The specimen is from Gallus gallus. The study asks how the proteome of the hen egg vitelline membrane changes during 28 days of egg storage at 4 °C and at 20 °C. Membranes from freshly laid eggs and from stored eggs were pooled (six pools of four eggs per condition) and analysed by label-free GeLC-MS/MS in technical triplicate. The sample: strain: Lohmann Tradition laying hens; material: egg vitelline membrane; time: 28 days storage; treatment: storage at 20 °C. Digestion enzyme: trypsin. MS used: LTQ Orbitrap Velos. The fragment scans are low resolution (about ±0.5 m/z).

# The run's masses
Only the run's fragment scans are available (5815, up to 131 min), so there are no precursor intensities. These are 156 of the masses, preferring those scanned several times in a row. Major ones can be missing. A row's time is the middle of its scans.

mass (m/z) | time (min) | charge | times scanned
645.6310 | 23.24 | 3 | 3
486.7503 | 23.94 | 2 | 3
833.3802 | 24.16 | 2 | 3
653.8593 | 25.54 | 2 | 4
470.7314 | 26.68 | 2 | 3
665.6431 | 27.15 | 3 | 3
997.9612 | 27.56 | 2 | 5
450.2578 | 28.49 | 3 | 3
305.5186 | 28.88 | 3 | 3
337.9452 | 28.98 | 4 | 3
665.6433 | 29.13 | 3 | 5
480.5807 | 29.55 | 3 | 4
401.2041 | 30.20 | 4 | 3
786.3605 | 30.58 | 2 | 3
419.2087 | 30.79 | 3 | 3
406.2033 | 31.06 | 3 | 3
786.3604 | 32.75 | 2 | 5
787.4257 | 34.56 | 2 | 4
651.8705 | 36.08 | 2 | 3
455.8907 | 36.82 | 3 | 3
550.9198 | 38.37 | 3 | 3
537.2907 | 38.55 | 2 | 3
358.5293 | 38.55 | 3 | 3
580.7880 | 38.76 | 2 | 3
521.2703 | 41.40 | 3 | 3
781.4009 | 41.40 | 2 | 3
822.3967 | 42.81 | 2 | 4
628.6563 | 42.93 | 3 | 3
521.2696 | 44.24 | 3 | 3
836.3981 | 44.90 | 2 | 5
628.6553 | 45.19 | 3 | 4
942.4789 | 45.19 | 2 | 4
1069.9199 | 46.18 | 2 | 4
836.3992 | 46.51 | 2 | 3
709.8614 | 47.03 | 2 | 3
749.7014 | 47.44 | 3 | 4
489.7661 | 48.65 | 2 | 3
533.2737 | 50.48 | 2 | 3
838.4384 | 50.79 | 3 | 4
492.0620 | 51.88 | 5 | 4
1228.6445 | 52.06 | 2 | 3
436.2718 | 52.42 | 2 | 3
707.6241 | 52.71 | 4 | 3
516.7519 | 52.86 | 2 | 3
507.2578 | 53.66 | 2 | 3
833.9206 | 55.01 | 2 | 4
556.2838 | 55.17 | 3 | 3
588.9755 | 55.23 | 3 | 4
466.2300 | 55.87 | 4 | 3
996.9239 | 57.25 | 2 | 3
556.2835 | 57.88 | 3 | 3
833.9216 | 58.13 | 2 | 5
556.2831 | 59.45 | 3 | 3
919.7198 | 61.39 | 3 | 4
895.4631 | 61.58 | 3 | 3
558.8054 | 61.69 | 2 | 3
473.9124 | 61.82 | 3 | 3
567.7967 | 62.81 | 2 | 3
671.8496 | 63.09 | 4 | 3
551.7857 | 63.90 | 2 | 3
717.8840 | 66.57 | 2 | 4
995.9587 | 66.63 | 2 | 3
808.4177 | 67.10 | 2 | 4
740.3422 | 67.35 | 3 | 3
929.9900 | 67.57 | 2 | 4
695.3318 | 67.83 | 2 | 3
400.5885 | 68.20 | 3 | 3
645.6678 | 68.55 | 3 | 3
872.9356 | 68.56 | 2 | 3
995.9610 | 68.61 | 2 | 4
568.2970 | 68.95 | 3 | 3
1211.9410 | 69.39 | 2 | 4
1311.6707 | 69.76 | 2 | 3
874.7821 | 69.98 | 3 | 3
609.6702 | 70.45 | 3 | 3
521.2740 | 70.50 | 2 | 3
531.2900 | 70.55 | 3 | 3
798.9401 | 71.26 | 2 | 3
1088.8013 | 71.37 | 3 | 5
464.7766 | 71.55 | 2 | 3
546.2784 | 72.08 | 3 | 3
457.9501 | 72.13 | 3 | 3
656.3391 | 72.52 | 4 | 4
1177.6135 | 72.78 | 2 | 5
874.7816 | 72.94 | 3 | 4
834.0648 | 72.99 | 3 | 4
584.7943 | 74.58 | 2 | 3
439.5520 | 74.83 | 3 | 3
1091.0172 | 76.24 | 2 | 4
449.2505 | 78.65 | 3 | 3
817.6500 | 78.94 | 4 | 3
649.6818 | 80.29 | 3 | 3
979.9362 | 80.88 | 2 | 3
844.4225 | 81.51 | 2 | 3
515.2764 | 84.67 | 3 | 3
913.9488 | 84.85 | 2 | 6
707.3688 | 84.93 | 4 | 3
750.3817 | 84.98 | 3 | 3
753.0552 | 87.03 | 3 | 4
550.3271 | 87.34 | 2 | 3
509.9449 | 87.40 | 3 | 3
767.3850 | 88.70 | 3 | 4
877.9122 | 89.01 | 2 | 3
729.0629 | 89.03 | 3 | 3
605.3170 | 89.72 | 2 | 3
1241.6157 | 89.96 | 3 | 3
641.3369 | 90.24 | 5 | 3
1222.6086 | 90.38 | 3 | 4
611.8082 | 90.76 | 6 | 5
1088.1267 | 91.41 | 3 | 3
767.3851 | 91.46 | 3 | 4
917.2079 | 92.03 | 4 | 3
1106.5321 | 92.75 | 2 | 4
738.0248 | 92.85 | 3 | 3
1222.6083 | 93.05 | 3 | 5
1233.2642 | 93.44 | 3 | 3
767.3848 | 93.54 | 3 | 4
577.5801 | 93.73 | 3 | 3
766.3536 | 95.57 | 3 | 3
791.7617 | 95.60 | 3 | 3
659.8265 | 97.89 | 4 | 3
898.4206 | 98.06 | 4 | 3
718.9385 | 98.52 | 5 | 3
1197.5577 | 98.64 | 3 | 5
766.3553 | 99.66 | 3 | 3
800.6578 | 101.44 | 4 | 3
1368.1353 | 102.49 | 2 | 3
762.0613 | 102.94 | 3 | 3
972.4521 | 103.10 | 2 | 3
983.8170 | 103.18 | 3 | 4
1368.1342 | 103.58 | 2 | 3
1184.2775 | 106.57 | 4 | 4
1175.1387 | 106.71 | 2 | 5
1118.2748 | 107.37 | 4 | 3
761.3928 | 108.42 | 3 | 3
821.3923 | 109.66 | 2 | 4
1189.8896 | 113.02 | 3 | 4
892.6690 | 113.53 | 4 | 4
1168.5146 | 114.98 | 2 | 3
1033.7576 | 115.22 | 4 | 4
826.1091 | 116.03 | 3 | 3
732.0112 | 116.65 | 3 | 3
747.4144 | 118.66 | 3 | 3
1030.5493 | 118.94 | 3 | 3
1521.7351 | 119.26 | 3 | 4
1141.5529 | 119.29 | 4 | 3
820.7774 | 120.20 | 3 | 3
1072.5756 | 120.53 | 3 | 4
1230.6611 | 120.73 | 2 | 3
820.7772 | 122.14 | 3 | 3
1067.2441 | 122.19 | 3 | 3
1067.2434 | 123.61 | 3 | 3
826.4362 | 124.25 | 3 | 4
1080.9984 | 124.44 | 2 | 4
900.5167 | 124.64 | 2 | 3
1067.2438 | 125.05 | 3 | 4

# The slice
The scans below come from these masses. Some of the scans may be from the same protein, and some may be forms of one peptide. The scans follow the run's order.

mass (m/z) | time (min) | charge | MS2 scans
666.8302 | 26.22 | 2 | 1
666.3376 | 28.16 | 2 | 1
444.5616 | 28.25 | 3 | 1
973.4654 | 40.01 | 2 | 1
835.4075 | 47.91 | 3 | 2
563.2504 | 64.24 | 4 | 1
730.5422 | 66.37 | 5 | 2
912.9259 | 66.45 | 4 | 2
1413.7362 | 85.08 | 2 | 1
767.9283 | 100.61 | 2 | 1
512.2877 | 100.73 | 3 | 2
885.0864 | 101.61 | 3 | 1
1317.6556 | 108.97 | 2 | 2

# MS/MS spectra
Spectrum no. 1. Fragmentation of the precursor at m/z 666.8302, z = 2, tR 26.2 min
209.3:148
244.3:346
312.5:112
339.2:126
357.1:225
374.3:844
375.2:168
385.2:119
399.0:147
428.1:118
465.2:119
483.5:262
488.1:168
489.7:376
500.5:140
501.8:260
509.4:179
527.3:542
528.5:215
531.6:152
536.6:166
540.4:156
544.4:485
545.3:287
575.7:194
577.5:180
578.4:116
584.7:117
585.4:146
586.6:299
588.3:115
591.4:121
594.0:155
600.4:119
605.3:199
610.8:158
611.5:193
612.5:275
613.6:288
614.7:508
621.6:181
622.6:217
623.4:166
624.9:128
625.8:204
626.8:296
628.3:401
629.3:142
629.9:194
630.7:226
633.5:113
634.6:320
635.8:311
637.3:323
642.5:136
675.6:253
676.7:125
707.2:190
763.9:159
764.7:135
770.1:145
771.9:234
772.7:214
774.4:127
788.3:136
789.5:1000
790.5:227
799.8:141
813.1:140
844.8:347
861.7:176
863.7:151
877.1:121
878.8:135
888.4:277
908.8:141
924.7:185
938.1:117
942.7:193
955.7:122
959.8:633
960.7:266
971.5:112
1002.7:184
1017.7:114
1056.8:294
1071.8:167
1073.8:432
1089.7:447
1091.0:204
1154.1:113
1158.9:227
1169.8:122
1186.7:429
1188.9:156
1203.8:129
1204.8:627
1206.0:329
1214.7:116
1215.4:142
Peptide matches:
1) KDSNVNWN[+0.9840]NLK [0.95]
Ion assignments: b2 = 244.3, y3 = 374.3, y3 M+1 = 375.2, y4 = 489.7, b5 = 544.4, y5 = 675.6, y5 M+1 = 676.7, y6 = 789.5, y6 M+1 = 790.5, b7 = 844.8, b8 = 959.8, b8 M+1 = 960.7, y8 = 1002.7, b9 = 1073.8, y9 = 1089.7, b10 = 1186.7, y10 = 1204.8, y10 M+1 = 1206.0

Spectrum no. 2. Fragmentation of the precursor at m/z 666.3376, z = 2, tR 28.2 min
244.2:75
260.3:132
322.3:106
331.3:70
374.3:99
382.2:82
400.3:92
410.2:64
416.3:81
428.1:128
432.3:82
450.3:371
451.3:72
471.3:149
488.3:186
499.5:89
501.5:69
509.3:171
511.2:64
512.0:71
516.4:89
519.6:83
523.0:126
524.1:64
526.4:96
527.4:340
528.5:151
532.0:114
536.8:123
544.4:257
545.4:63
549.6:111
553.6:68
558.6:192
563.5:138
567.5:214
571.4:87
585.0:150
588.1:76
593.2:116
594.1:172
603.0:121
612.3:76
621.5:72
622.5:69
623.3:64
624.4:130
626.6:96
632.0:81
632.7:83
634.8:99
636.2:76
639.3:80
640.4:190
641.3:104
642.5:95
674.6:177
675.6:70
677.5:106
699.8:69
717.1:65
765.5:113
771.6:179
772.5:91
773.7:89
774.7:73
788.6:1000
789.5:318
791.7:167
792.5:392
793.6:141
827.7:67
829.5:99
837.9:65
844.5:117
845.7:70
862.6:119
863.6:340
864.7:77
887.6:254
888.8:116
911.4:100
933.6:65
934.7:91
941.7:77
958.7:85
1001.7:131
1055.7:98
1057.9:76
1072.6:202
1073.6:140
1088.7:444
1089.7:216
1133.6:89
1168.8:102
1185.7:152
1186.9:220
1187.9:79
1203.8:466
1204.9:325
Compared with scan 1, the neutral mass is about 0.99 Da lighter. The peaks in common include scan 1's b2, b5, b7 and y3.
Peptide matches:
1) KDSNVNWNNLK [0.99]
Ion assignments: b2 = 244.2, y2 = 260.3, b3 = 331.3, y3 = 374.3, y4 = 488.3, y8^2 = 501.5, a5 = 516.4, b5-H2O = 526.4, b5-NH3 = 527.4, b5-NH3 M+1 = 528.5, b5 = 544.4, b5 M+1 = 545.4, b6-H2O = 640.4, b6-H2O M+1 = 641.3, y5 = 674.6, y5 M+1 = 675.6, y6 = 788.6, y6 M+1 = 789.5, b7 = 844.5, b7 M+1 = 845.7, y7 = 887.6, y7 M+1 = 888.8, b8-NH3 = 941.7, b8 = 958.7, y8 = 1001.7, b9 = 1072.6, b9 M+1 = 1073.6, y9 = 1088.7, y9 M+1 = 1089.7, b10 = 1185.7, y10 = 1203.8, y10 M+1 = 1204.9

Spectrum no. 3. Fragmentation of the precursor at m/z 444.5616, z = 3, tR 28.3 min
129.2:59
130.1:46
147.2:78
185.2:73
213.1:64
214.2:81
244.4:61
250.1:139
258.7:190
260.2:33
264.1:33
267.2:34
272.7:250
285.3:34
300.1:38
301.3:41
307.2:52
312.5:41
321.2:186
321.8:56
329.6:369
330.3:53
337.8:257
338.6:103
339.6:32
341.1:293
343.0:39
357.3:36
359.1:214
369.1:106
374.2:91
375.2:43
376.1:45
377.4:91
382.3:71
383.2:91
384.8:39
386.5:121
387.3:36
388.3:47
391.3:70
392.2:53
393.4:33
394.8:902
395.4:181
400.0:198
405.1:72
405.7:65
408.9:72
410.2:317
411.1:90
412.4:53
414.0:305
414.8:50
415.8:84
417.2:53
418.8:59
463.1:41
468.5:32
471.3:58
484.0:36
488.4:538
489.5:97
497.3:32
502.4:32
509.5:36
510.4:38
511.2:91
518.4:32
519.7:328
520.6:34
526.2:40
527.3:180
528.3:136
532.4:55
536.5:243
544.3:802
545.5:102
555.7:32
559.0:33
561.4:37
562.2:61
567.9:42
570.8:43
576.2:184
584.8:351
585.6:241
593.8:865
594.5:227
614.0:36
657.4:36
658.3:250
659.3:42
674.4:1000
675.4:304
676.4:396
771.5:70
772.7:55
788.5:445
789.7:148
The same neutral mass as scan 2, in a different charge state and at about the same time. The peaks in common include scan 2's b5, y2, y3, y4, y5 and y6.
Peptide matches:
1) KDSNVNWNNLK [0.99]
Ion assignments: y1 = 147.2, y2 = 260.2, b5^2 = 272.7, b6^2 = 329.6, y5^2 = 337.8, y3 = 374.2, y6^2 = 394.8, y4 = 488.4, y4 M+1 = 489.5, b5 = 544.3, b5 M+1 = 545.5, b10^2 = 593.8, b6 = 658.3, b6 M+1 = 659.3, y5 = 674.4, y5 M+1 = 675.4, y6 = 788.5, y6 M+1 = 789.7

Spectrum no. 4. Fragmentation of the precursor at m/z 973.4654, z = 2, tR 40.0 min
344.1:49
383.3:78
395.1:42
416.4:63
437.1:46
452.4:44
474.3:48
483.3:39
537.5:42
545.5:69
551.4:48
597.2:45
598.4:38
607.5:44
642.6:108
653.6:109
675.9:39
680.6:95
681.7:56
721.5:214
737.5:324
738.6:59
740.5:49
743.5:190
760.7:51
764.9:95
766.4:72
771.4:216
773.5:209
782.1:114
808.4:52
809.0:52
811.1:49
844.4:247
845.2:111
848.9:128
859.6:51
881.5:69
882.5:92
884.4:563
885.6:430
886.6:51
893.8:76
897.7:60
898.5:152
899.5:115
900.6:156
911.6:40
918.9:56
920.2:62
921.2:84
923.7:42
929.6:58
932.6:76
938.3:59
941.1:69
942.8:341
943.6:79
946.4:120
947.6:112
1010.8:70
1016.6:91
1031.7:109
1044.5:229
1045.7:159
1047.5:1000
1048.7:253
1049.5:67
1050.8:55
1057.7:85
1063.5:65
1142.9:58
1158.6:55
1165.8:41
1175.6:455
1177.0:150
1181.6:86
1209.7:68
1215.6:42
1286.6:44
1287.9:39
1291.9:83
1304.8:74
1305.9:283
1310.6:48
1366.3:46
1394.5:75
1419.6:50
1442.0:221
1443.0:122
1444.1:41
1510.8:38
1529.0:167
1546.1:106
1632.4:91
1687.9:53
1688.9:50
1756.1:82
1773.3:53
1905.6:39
Peptide matches:
1) C[+57.0215]VASSHEKYFGYTGALR [0.99]
Ion assignments: y4 = 416.4, b6 = 642.6, y6 = 680.6, y6 M+1 = 681.7, y12^2 = 721.5, y7 = 737.5, y7 M+1 = 738.6, a7 = 743.5, y13^2 = 764.9, b7 = 771.4, y15^2 = 844.4, b8-H2O = 881.5, b8-NH3 = 882.5, y8 = 884.4, b9-H2O = 1044.5, b9-H2O M+1 = 1045.7, y9 = 1047.5, y9 M+1 = 1048.7, y10-NH3 = 1158.6, y10 = 1175.6, a10 = 1181.6, b10 = 1209.7, y11-H2O = 1286.6, y11 = 1304.8, y12 = 1442.0, y12 M+1 = 1443.0, y13-H2O = 1510.8, y13 = 1529.0

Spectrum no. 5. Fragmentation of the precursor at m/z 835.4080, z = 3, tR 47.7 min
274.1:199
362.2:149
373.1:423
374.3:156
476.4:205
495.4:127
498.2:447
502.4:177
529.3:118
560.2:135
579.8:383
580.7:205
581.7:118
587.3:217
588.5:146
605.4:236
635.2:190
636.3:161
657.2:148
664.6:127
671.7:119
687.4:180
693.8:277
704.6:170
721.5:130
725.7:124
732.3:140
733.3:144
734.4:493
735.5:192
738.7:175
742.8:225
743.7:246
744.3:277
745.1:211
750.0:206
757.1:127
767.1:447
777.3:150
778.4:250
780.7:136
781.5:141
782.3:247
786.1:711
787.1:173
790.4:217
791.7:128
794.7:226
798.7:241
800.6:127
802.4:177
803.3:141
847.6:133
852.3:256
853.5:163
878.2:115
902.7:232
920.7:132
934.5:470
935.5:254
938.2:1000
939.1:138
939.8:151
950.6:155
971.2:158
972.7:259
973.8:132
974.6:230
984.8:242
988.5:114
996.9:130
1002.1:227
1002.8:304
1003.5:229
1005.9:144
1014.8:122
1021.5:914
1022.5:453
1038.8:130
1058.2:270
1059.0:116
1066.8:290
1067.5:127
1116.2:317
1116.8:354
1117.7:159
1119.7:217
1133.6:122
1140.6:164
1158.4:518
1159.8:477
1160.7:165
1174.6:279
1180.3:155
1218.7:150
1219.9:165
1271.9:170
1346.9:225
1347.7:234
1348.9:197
Peptide matches:
1) C[+57.0215]LVEKGDVAFVQHSTVEENTGGK [0.99]
Ion assignments: b2 = 274.1, y4 = 362.2, b3 = 373.1, y5 = 476.4, b4 = 502.4, y11^2 = 579.8, y6-H2O = 587.3, y6 = 605.4, b6 = 687.4, y7 = 734.4, y7 M+1 = 735.5, y14^2 = 767.1, b14^2 = 786.1, b7 or y15^2 = 802.4, y16^2 = 852.3, y9 = 934.5, y9 M+1 = 935.5, y18^2 = 938.2, b17^2 = 950.6, y19^2 = 1002.1, y10-H2O = 1003.5, y10 = 1021.5, y10 M+1 = 1022.5, y20^2 = 1066.8, y21^2 = 1116.2, b10 = 1119.7, y11 = 1158.4, b11 = 1218.7

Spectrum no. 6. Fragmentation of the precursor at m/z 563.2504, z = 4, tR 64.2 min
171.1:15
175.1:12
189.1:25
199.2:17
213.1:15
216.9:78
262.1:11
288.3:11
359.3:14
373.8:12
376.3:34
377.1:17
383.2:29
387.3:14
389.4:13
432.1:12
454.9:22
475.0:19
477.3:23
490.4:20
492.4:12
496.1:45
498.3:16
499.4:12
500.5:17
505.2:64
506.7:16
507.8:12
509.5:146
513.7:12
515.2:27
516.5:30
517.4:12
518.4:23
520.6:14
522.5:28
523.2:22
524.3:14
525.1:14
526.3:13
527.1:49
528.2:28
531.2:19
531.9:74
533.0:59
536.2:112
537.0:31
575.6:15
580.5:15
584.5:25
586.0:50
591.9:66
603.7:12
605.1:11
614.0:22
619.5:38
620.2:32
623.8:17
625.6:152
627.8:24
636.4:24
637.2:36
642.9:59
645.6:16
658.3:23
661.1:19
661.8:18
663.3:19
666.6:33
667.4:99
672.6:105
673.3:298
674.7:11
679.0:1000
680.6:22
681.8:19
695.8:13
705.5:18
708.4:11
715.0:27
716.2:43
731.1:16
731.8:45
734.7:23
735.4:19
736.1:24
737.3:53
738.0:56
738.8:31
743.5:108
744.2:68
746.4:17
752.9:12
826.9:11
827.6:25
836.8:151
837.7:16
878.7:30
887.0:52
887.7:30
Peptide matches:
1) SEC[+57.0215]TTWGNFHFHTFDHVK [0.99]
Ion assignments: b2 = 216.9, y3 = 383.2, b13^3 = 536.2, y15^3 = 625.6, y16^3 = 679.0, y11^2 = 715.0, y12^2 = 743.5, y13^2 = 836.8, y14^2 = 887.0

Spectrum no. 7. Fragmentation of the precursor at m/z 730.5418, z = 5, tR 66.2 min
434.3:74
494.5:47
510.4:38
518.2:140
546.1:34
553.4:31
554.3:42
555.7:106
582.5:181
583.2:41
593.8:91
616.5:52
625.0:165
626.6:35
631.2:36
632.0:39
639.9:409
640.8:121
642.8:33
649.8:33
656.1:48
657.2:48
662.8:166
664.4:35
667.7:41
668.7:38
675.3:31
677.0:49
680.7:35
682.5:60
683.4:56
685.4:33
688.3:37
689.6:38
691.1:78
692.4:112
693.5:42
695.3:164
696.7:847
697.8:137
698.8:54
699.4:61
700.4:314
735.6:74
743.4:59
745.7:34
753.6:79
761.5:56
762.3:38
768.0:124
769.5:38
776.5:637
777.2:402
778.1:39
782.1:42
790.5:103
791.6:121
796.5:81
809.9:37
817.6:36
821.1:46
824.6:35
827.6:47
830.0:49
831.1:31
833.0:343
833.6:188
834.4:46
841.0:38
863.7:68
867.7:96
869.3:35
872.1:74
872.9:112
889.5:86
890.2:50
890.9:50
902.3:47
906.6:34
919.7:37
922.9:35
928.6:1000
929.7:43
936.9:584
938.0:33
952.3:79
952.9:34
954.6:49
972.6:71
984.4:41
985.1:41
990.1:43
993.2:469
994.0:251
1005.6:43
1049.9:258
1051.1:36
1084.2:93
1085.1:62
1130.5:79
Peptide matches:
1) HTTVNENAPDQKDEYELLC[+57.0215]LDGSRQPVDNYK [0.99]
Ion assignments: b5 = 553.4, y10^2 = 582.5, b16^3 = 625.0, y11^2 = 639.9, b6 = 682.5, y12^2 = 696.7, b18^3 = 700.4, y13^2 = 776.5, b14^2 = 790.5, b7 = 796.5, y14^2 = 833.0, y15^2 = 889.5, b17^2 = 993.2, b18^2 = 1049.9

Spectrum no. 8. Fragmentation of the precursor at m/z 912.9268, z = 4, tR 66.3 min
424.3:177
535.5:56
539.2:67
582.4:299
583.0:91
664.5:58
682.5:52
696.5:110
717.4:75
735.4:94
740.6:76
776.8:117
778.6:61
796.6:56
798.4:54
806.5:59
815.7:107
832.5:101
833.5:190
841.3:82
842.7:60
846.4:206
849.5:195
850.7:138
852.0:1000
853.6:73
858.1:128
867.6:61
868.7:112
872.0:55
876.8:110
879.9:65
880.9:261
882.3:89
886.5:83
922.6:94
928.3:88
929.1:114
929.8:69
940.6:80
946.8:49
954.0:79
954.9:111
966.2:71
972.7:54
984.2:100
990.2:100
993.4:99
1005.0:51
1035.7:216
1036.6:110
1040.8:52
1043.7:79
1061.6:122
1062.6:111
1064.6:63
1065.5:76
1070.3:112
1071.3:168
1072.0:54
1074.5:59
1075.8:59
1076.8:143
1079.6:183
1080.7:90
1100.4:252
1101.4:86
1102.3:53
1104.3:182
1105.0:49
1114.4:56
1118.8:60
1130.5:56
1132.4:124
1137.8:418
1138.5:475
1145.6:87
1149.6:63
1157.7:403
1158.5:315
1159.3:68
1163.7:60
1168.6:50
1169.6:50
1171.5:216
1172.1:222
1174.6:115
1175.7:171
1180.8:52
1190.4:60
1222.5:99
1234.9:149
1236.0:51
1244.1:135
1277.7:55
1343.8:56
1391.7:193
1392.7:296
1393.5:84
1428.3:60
Same neutral mass as scan 7, at another charge and at about the same time. The peaks in common include that scan's b6, b17^2 and y12^2.
Peptide matches:
1) HTTVNENAPDQKDEYELLC[+57.0215]LDGSRQPVDNYK [0.99]
Ion assignments: y3 = 424.3, y4 = 539.2, b6 = 682.5, y12^2 = 696.5, y6-H2O = 717.4, y6 = 735.4, y7-NH3 = 846.4, b8-H2O = 849.5, b8 = 867.6, y16^2 = 954.0, b17^2 = 993.4, y17^2 = 1035.7, b10-H2O = 1061.6, b10 = 1079.6, b10 M+1 = 1080.7, y18^2 = 1100.4, y29^3 = 1137.8, y10-H2O = 1145.6, y19^2 = 1157.7, y10 = 1163.7, y30^3 = 1171.5, y12 or y23^2 = 1391.7

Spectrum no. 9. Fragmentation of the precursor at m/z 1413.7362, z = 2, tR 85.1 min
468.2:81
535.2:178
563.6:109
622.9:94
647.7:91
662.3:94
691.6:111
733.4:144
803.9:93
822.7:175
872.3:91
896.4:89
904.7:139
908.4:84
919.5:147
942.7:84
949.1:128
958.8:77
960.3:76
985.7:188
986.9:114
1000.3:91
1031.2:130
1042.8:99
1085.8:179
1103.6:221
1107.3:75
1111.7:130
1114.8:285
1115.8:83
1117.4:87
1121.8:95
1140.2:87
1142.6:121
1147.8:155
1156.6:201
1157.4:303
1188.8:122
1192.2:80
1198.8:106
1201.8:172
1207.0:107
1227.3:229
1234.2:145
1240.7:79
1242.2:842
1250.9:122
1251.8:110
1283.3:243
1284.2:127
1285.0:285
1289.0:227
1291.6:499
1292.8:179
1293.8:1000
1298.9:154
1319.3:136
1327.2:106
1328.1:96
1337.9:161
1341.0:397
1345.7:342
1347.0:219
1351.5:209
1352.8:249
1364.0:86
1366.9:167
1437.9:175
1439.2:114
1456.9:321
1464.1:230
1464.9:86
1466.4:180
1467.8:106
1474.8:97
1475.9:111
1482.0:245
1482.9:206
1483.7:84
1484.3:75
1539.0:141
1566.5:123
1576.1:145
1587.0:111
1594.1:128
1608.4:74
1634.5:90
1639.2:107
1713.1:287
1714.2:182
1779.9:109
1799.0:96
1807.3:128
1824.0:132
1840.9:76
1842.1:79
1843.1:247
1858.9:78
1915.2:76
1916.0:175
Peptide matches:
1) LKPIAAEVYEHTEGSTTSYYAVAVVK [0.99]
Ion assignments: b8 = 822.7, b9 = 985.7, b10 = 1114.8, b10 M+1 = 1115.8, y20^2 = 1117.4, y11 = 1201.8, b11 = 1251.8, y12 = 1289.0, b24^2 = 1291.6, b25^2 = 1341.0, y13 = 1345.7, b12 = 1352.8, y14-H2O = 1456.9, y14 = 1474.8, y14 M+1 = 1475.9, b13 = 1482.0, b13 M+1 = 1482.9, b14 = 1539.0, y15 = 1576.1, y16 = 1713.1, y16 M+1 = 1714.2, y17 = 1842.1, b18 = 1915.2

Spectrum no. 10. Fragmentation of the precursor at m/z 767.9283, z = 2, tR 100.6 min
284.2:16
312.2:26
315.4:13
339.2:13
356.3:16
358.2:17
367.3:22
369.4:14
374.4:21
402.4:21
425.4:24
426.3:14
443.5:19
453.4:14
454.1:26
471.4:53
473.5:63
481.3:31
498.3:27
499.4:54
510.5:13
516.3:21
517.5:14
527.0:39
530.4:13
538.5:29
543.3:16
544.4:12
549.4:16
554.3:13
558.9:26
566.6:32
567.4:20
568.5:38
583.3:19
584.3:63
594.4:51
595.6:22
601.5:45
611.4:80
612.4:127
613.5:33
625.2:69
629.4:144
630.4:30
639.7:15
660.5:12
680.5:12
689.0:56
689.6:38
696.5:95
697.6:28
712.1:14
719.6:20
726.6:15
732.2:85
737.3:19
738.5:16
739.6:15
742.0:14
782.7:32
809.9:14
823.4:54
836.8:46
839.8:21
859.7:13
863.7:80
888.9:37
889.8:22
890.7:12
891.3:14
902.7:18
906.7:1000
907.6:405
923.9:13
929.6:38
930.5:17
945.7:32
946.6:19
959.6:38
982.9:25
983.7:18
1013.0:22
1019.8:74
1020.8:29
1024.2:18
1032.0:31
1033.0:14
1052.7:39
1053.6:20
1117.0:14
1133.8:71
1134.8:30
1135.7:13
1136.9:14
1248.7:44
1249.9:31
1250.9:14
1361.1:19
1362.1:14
Peptide matches:
1) SAGWNIPIGTLLHR [0.50]
2) SAGWNIPIGTLIHR [0.50]
Leucine and isoleucine cannot be told apart here.
Ion assignments for the leading candidate: y2 = 312.2, b4 = 402.4, y3 = 425.4, b5-H2O = 498.3, b5 = 516.3, y4 = 538.5, b6-H2O = 611.4, b6-NH3 = 612.4, b6-NH3 M+1 = 613.5, b6 = 629.4, b6 M+1 = 630.4, y12^2 = 689.0, y6 = 696.5, y6 M+1 = 697.6, y8 = 906.7, y8 M+1 = 907.6, y9 = 1019.8, y9 M+1 = 1020.8, y10 = 1133.8, y10 M+1 = 1134.8

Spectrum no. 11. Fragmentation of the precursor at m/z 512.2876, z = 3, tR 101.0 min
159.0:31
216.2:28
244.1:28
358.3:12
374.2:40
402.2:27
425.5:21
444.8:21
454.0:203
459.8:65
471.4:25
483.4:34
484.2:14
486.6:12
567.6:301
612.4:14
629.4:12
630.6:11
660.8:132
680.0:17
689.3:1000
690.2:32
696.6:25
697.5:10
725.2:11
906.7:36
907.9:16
Peptide matches:
1) SAGWNIPIGTLLHR [0.45]
2) SAGWNIPIGTLIHR [0.45]
Leucine and isoleucine cannot be told apart here.
Ion assignments for the leading candidate: b3 = 216.2, a4 = 374.2, b4 = 402.2, y3 = 425.5, y8-H2O^2 = 444.8, y8^2 = 454.0, y12^3 = 459.8, y13^3 = 483.4, y10^2 = 567.6, b6 = 629.4, y11^2 = 660.8, y12^2 = 689.3, y6 = 696.6, y6 M+1 = 697.5, y8 = 906.7

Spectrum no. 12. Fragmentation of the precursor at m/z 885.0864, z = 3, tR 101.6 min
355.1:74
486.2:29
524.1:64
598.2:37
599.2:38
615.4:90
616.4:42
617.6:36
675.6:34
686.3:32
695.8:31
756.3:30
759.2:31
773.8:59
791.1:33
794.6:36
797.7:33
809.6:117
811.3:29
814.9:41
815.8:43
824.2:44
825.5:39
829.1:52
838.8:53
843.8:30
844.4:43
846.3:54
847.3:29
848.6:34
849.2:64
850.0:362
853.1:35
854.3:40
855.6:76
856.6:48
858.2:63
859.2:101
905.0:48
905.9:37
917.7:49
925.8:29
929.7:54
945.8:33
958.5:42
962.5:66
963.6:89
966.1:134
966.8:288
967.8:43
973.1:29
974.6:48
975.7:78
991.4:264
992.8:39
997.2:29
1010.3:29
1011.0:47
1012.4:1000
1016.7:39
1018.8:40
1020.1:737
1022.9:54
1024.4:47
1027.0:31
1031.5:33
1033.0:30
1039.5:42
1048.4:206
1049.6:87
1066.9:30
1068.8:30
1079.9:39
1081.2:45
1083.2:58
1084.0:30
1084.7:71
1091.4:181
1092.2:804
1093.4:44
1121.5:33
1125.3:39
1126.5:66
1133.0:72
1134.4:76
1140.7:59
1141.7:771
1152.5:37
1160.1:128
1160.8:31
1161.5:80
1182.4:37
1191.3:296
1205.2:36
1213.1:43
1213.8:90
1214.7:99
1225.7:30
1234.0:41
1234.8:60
Peptide matches:
1) WSVVSNGDVEC[+57.0215]TVVDETKDC[+57.0215]IIK [0.75]
2) something else [0.25]
Ion assignments: y17^2 = 991.4, y18^2 = 1048.4, y19^2 = 1091.4, y9 = 1121.5

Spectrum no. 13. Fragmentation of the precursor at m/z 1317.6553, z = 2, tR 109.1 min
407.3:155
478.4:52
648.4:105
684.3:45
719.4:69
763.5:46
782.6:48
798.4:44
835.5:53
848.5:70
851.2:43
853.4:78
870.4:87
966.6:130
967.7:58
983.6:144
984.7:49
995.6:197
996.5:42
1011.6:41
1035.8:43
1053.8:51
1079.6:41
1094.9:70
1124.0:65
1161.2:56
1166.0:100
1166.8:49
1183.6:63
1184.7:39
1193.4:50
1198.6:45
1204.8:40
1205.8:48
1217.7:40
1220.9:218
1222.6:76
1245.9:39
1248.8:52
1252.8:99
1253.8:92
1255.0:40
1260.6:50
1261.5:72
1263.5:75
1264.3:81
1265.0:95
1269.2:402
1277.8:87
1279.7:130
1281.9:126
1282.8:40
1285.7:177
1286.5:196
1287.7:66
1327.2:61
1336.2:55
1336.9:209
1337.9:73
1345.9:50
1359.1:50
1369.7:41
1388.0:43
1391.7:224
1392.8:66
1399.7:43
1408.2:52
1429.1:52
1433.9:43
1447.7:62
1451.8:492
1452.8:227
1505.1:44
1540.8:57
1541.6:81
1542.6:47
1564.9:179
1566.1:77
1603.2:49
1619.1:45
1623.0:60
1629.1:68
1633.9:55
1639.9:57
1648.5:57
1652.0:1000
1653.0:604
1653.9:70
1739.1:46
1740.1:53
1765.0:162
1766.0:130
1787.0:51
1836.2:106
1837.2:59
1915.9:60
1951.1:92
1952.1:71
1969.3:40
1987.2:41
Peptide matches:
1) AIANNEADAISLDGGQVFEAGLAPYK [0.99]
Ion assignments: y3 = 407.3, y4 = 478.4, y6 = 648.4, b7 = 684.3, y7 = 719.4, y8 = 848.5, b9-NH3 = 853.4, b9 = 870.4, b10-NH3 = 966.6, b10-NH3 M+1 = 967.7, b10 = 983.6, b10 M+1 = 984.7, y9 = 995.6, y9 M+1 = 996.5, y20^2 = 1011.6, b12 = 1183.6, b12 M+1 = 1184.7, y11-H2O = 1204.8, y11 = 1222.6, y12 = 1279.7, y13 = 1336.9, y13 M+1 = 1337.9, y14 = 1451.8, y14 M+1 = 1452.8, b16 = 1540.8, y15 = 1564.9, y16-H2O = 1633.9, b17 = 1639.9, y16 = 1652.0, y16 M+1 = 1653.0, y17 = 1765.0, y17 M+1 = 1766.0, b18 = 1787.0, y18 = 1836.2, y18 M+1 = 1837.2, b19 = 1915.9, y19 = 1951.1, y19 M+1 = 1952.1

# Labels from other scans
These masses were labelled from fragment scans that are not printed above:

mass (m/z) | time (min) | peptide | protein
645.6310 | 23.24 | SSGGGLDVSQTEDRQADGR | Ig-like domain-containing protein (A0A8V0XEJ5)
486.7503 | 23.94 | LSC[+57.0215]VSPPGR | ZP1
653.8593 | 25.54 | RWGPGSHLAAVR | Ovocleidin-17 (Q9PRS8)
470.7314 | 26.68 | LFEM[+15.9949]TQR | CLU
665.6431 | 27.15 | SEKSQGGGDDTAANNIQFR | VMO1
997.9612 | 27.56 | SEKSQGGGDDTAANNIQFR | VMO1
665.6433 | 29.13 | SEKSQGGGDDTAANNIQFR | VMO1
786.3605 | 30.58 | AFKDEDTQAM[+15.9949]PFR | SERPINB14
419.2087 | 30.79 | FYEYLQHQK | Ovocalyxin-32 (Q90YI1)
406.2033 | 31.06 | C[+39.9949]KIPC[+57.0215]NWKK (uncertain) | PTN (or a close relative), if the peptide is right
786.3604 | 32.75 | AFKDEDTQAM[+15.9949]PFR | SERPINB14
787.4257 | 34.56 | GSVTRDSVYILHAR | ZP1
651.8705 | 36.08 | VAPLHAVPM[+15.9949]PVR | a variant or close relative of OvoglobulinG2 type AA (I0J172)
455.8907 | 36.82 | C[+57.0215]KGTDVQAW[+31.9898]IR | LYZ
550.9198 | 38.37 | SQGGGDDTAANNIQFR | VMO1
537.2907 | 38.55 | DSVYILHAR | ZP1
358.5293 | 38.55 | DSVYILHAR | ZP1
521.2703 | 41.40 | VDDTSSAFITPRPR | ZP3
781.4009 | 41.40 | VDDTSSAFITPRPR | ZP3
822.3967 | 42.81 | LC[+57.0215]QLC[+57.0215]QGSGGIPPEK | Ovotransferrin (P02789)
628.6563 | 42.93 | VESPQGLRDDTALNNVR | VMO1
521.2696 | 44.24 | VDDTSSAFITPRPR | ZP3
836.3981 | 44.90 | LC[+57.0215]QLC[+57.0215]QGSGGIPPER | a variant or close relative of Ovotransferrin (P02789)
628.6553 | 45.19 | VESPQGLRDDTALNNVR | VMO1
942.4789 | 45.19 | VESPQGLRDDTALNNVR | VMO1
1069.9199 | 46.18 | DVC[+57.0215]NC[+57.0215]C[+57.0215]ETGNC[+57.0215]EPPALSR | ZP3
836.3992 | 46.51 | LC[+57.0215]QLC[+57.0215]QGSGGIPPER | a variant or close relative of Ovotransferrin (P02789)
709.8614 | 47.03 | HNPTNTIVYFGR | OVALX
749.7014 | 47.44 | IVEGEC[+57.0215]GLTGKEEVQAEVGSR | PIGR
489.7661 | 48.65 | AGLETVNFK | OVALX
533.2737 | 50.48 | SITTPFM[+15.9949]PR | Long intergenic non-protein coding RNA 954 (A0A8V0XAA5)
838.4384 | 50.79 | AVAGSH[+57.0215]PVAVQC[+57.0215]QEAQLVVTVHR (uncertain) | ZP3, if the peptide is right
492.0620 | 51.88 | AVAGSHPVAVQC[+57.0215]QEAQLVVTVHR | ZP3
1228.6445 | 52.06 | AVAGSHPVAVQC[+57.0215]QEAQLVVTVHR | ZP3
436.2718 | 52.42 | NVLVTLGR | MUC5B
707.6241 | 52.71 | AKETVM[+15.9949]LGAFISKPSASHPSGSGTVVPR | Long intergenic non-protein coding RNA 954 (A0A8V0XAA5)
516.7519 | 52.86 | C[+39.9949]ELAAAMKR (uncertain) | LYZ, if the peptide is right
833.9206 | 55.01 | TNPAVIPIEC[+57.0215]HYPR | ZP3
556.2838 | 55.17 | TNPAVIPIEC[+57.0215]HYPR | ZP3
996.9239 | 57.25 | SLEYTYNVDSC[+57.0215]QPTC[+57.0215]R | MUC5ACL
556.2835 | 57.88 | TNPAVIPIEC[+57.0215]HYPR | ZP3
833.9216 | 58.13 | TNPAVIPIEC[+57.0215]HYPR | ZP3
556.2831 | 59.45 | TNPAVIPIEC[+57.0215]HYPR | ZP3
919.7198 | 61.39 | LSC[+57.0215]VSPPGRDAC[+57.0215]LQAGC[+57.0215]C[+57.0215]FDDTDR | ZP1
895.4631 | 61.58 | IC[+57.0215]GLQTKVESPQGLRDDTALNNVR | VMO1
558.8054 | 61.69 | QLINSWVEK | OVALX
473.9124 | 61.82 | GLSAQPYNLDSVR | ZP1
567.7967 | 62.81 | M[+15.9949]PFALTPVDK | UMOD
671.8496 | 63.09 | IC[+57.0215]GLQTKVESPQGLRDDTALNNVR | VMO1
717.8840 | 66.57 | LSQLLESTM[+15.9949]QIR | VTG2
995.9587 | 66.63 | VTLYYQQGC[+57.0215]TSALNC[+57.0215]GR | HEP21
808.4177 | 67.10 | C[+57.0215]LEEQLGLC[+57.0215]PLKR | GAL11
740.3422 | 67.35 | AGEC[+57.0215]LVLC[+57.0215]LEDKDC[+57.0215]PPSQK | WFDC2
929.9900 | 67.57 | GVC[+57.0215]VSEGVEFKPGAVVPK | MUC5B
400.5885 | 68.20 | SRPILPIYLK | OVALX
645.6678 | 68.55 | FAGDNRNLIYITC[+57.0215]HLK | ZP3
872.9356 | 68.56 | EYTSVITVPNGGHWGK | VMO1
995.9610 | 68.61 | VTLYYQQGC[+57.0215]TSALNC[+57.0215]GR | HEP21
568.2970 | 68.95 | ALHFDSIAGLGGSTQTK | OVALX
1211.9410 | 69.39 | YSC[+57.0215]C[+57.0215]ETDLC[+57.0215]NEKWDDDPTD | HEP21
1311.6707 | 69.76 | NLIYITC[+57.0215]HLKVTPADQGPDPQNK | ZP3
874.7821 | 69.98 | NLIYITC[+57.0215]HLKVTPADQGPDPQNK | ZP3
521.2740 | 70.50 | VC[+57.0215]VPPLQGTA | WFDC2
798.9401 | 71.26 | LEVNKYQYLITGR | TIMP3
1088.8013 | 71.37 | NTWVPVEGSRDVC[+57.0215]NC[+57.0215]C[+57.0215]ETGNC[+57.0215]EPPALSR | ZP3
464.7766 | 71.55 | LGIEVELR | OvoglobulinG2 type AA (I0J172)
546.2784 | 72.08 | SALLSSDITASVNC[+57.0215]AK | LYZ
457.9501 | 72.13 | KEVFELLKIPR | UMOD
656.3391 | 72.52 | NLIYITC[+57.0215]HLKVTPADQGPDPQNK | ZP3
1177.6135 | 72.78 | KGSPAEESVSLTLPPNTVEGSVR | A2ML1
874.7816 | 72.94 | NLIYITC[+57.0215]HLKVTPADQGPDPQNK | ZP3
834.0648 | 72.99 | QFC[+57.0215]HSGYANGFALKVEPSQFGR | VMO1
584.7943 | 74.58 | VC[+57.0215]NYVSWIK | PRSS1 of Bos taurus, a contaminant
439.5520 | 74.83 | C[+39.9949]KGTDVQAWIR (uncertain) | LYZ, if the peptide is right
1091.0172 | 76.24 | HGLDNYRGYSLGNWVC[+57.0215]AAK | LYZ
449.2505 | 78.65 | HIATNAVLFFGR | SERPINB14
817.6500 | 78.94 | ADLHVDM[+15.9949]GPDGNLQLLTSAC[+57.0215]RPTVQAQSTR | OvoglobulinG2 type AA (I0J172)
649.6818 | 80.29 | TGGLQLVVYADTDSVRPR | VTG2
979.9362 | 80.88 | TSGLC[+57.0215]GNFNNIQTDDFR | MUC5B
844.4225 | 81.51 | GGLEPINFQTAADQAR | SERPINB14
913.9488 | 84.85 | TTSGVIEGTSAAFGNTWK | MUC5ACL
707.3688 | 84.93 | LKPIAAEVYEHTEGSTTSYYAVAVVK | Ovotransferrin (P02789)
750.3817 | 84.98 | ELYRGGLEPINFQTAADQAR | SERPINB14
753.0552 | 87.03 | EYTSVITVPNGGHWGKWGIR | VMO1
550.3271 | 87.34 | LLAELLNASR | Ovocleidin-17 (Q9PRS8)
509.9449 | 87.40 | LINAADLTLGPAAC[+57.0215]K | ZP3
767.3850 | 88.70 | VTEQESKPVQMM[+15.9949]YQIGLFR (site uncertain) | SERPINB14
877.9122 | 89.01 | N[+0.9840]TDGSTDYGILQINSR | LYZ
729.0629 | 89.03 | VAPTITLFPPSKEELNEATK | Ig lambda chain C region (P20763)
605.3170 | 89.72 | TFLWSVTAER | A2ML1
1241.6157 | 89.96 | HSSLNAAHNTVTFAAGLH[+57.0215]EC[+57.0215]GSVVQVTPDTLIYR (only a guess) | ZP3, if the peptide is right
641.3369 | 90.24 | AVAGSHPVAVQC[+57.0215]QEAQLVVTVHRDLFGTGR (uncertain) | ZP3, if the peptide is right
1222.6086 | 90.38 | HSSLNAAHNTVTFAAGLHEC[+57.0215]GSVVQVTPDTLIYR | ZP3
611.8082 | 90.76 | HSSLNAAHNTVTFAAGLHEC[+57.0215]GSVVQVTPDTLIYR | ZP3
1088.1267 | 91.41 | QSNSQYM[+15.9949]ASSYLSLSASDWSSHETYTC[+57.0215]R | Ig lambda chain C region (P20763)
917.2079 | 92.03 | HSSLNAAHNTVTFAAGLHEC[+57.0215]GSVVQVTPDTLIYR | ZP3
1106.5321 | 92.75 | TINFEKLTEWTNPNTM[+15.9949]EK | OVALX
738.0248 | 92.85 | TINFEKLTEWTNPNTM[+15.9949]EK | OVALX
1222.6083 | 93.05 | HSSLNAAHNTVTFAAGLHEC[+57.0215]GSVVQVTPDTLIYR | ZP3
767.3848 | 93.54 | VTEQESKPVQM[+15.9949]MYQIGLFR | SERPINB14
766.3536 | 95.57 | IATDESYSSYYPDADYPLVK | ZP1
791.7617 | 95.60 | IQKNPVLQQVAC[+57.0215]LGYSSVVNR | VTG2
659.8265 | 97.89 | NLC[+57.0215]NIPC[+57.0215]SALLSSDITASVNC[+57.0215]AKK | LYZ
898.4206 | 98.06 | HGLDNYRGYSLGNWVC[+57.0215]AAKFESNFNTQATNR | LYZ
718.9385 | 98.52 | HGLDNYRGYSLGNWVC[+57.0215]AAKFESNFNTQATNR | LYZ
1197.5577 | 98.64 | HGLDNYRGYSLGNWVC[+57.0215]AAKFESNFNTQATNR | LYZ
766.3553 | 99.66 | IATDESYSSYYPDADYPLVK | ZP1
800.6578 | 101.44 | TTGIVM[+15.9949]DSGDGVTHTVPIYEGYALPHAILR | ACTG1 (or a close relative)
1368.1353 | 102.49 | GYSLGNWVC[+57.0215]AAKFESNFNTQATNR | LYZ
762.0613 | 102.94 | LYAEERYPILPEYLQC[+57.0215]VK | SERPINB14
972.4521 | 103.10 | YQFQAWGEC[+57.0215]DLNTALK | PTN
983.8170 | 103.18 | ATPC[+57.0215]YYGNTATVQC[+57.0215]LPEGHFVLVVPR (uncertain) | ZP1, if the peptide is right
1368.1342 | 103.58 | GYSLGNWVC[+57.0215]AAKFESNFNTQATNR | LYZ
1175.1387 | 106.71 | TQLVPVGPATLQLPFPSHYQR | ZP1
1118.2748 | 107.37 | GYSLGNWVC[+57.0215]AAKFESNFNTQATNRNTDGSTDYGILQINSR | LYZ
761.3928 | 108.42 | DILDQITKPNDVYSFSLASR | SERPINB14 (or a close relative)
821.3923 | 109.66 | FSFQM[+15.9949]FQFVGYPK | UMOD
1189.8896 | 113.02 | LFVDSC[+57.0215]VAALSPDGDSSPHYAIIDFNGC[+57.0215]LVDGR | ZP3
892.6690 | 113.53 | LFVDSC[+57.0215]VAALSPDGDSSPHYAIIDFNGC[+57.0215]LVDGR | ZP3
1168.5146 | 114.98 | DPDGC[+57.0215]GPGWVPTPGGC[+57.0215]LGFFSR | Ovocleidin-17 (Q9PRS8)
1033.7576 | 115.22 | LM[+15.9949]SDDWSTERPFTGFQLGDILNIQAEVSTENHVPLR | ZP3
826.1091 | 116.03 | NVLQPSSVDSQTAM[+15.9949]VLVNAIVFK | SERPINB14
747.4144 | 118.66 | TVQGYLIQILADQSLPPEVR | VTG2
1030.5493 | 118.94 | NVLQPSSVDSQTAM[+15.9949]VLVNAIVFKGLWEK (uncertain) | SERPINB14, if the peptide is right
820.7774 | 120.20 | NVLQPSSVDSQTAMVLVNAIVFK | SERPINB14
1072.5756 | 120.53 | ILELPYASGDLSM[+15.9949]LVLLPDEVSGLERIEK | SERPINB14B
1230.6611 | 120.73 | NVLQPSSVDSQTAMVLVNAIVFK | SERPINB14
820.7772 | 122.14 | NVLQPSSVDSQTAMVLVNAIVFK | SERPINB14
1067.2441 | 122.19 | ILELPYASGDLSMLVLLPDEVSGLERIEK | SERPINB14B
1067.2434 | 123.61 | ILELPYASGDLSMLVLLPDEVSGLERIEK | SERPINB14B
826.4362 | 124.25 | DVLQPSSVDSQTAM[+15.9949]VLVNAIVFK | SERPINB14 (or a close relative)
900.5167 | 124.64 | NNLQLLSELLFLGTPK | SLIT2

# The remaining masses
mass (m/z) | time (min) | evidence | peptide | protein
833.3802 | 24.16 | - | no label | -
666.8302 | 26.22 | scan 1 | KDSNVNWN[+0.9840]NLK | Ovotransferrin (P02789)
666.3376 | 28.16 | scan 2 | KDSNVNWNNLK | Ovotransferrin (P02789)
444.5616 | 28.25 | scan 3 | KDSNVNWNNLK | Ovotransferrin (P02789)
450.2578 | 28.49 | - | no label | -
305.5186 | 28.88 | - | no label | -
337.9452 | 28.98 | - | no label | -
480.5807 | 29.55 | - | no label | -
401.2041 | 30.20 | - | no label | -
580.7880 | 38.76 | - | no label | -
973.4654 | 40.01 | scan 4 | C[+57.0215]VASSHEKYFGYTGALR | Ovotransferrin (P02789)
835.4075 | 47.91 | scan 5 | C[+57.0215]LVEKGDVAFVQHSTVEENTGGK | a variant or close relative of Ovotransferrin (P02789)
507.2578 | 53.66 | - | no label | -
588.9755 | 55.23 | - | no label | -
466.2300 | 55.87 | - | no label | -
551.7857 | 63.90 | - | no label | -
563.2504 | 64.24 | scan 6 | SEC[+57.0215]TTWGNFHFHTFDHVK | MUC5B
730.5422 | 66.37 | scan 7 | HTTVNENAPDQKDEYELLC[+57.0215]LDGSRQPVDNYK | Ovotransferrin (P02789)
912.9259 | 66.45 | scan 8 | HTTVNENAPDQKDEYELLC[+57.0215]LDGSRQPVDNYK | Ovotransferrin (P02789)
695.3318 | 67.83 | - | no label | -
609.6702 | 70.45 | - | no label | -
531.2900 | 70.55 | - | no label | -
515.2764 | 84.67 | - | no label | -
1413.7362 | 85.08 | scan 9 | LKPIAAEVYEHTEGSTTSYYAVAVVK | Ovotransferrin (P02789)
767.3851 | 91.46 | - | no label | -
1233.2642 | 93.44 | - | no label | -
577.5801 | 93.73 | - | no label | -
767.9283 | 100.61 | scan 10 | SAGWNIPIGTLLHR (I or L uncertain) | Ovotransferrin (P02789)
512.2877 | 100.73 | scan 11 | SAGWNIPIGTLLHR (I or L uncertain) | Ovotransferrin (P02789)
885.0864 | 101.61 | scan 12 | WSVVSNGDVEC[+57.0215]TVVDETKDC[+57.0215]IIK (uncertain) | Ovotransferrin (P02789), if the peptide is right
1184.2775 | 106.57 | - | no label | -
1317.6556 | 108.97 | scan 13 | AIANNEADAISLDGGQVFEAGLAPYK | a variant or close relative of Ovotransferrin (P02789)
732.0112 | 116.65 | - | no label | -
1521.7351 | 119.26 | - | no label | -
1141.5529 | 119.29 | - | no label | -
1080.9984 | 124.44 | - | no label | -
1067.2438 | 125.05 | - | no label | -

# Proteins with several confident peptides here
- Scans 1, 2, 3, 4, 5, 7, 8, 9, 10, 11 and 13: 7 peptides of Ovotransferrin (P02789) or of its close relatives. Scan 12 may belong here too.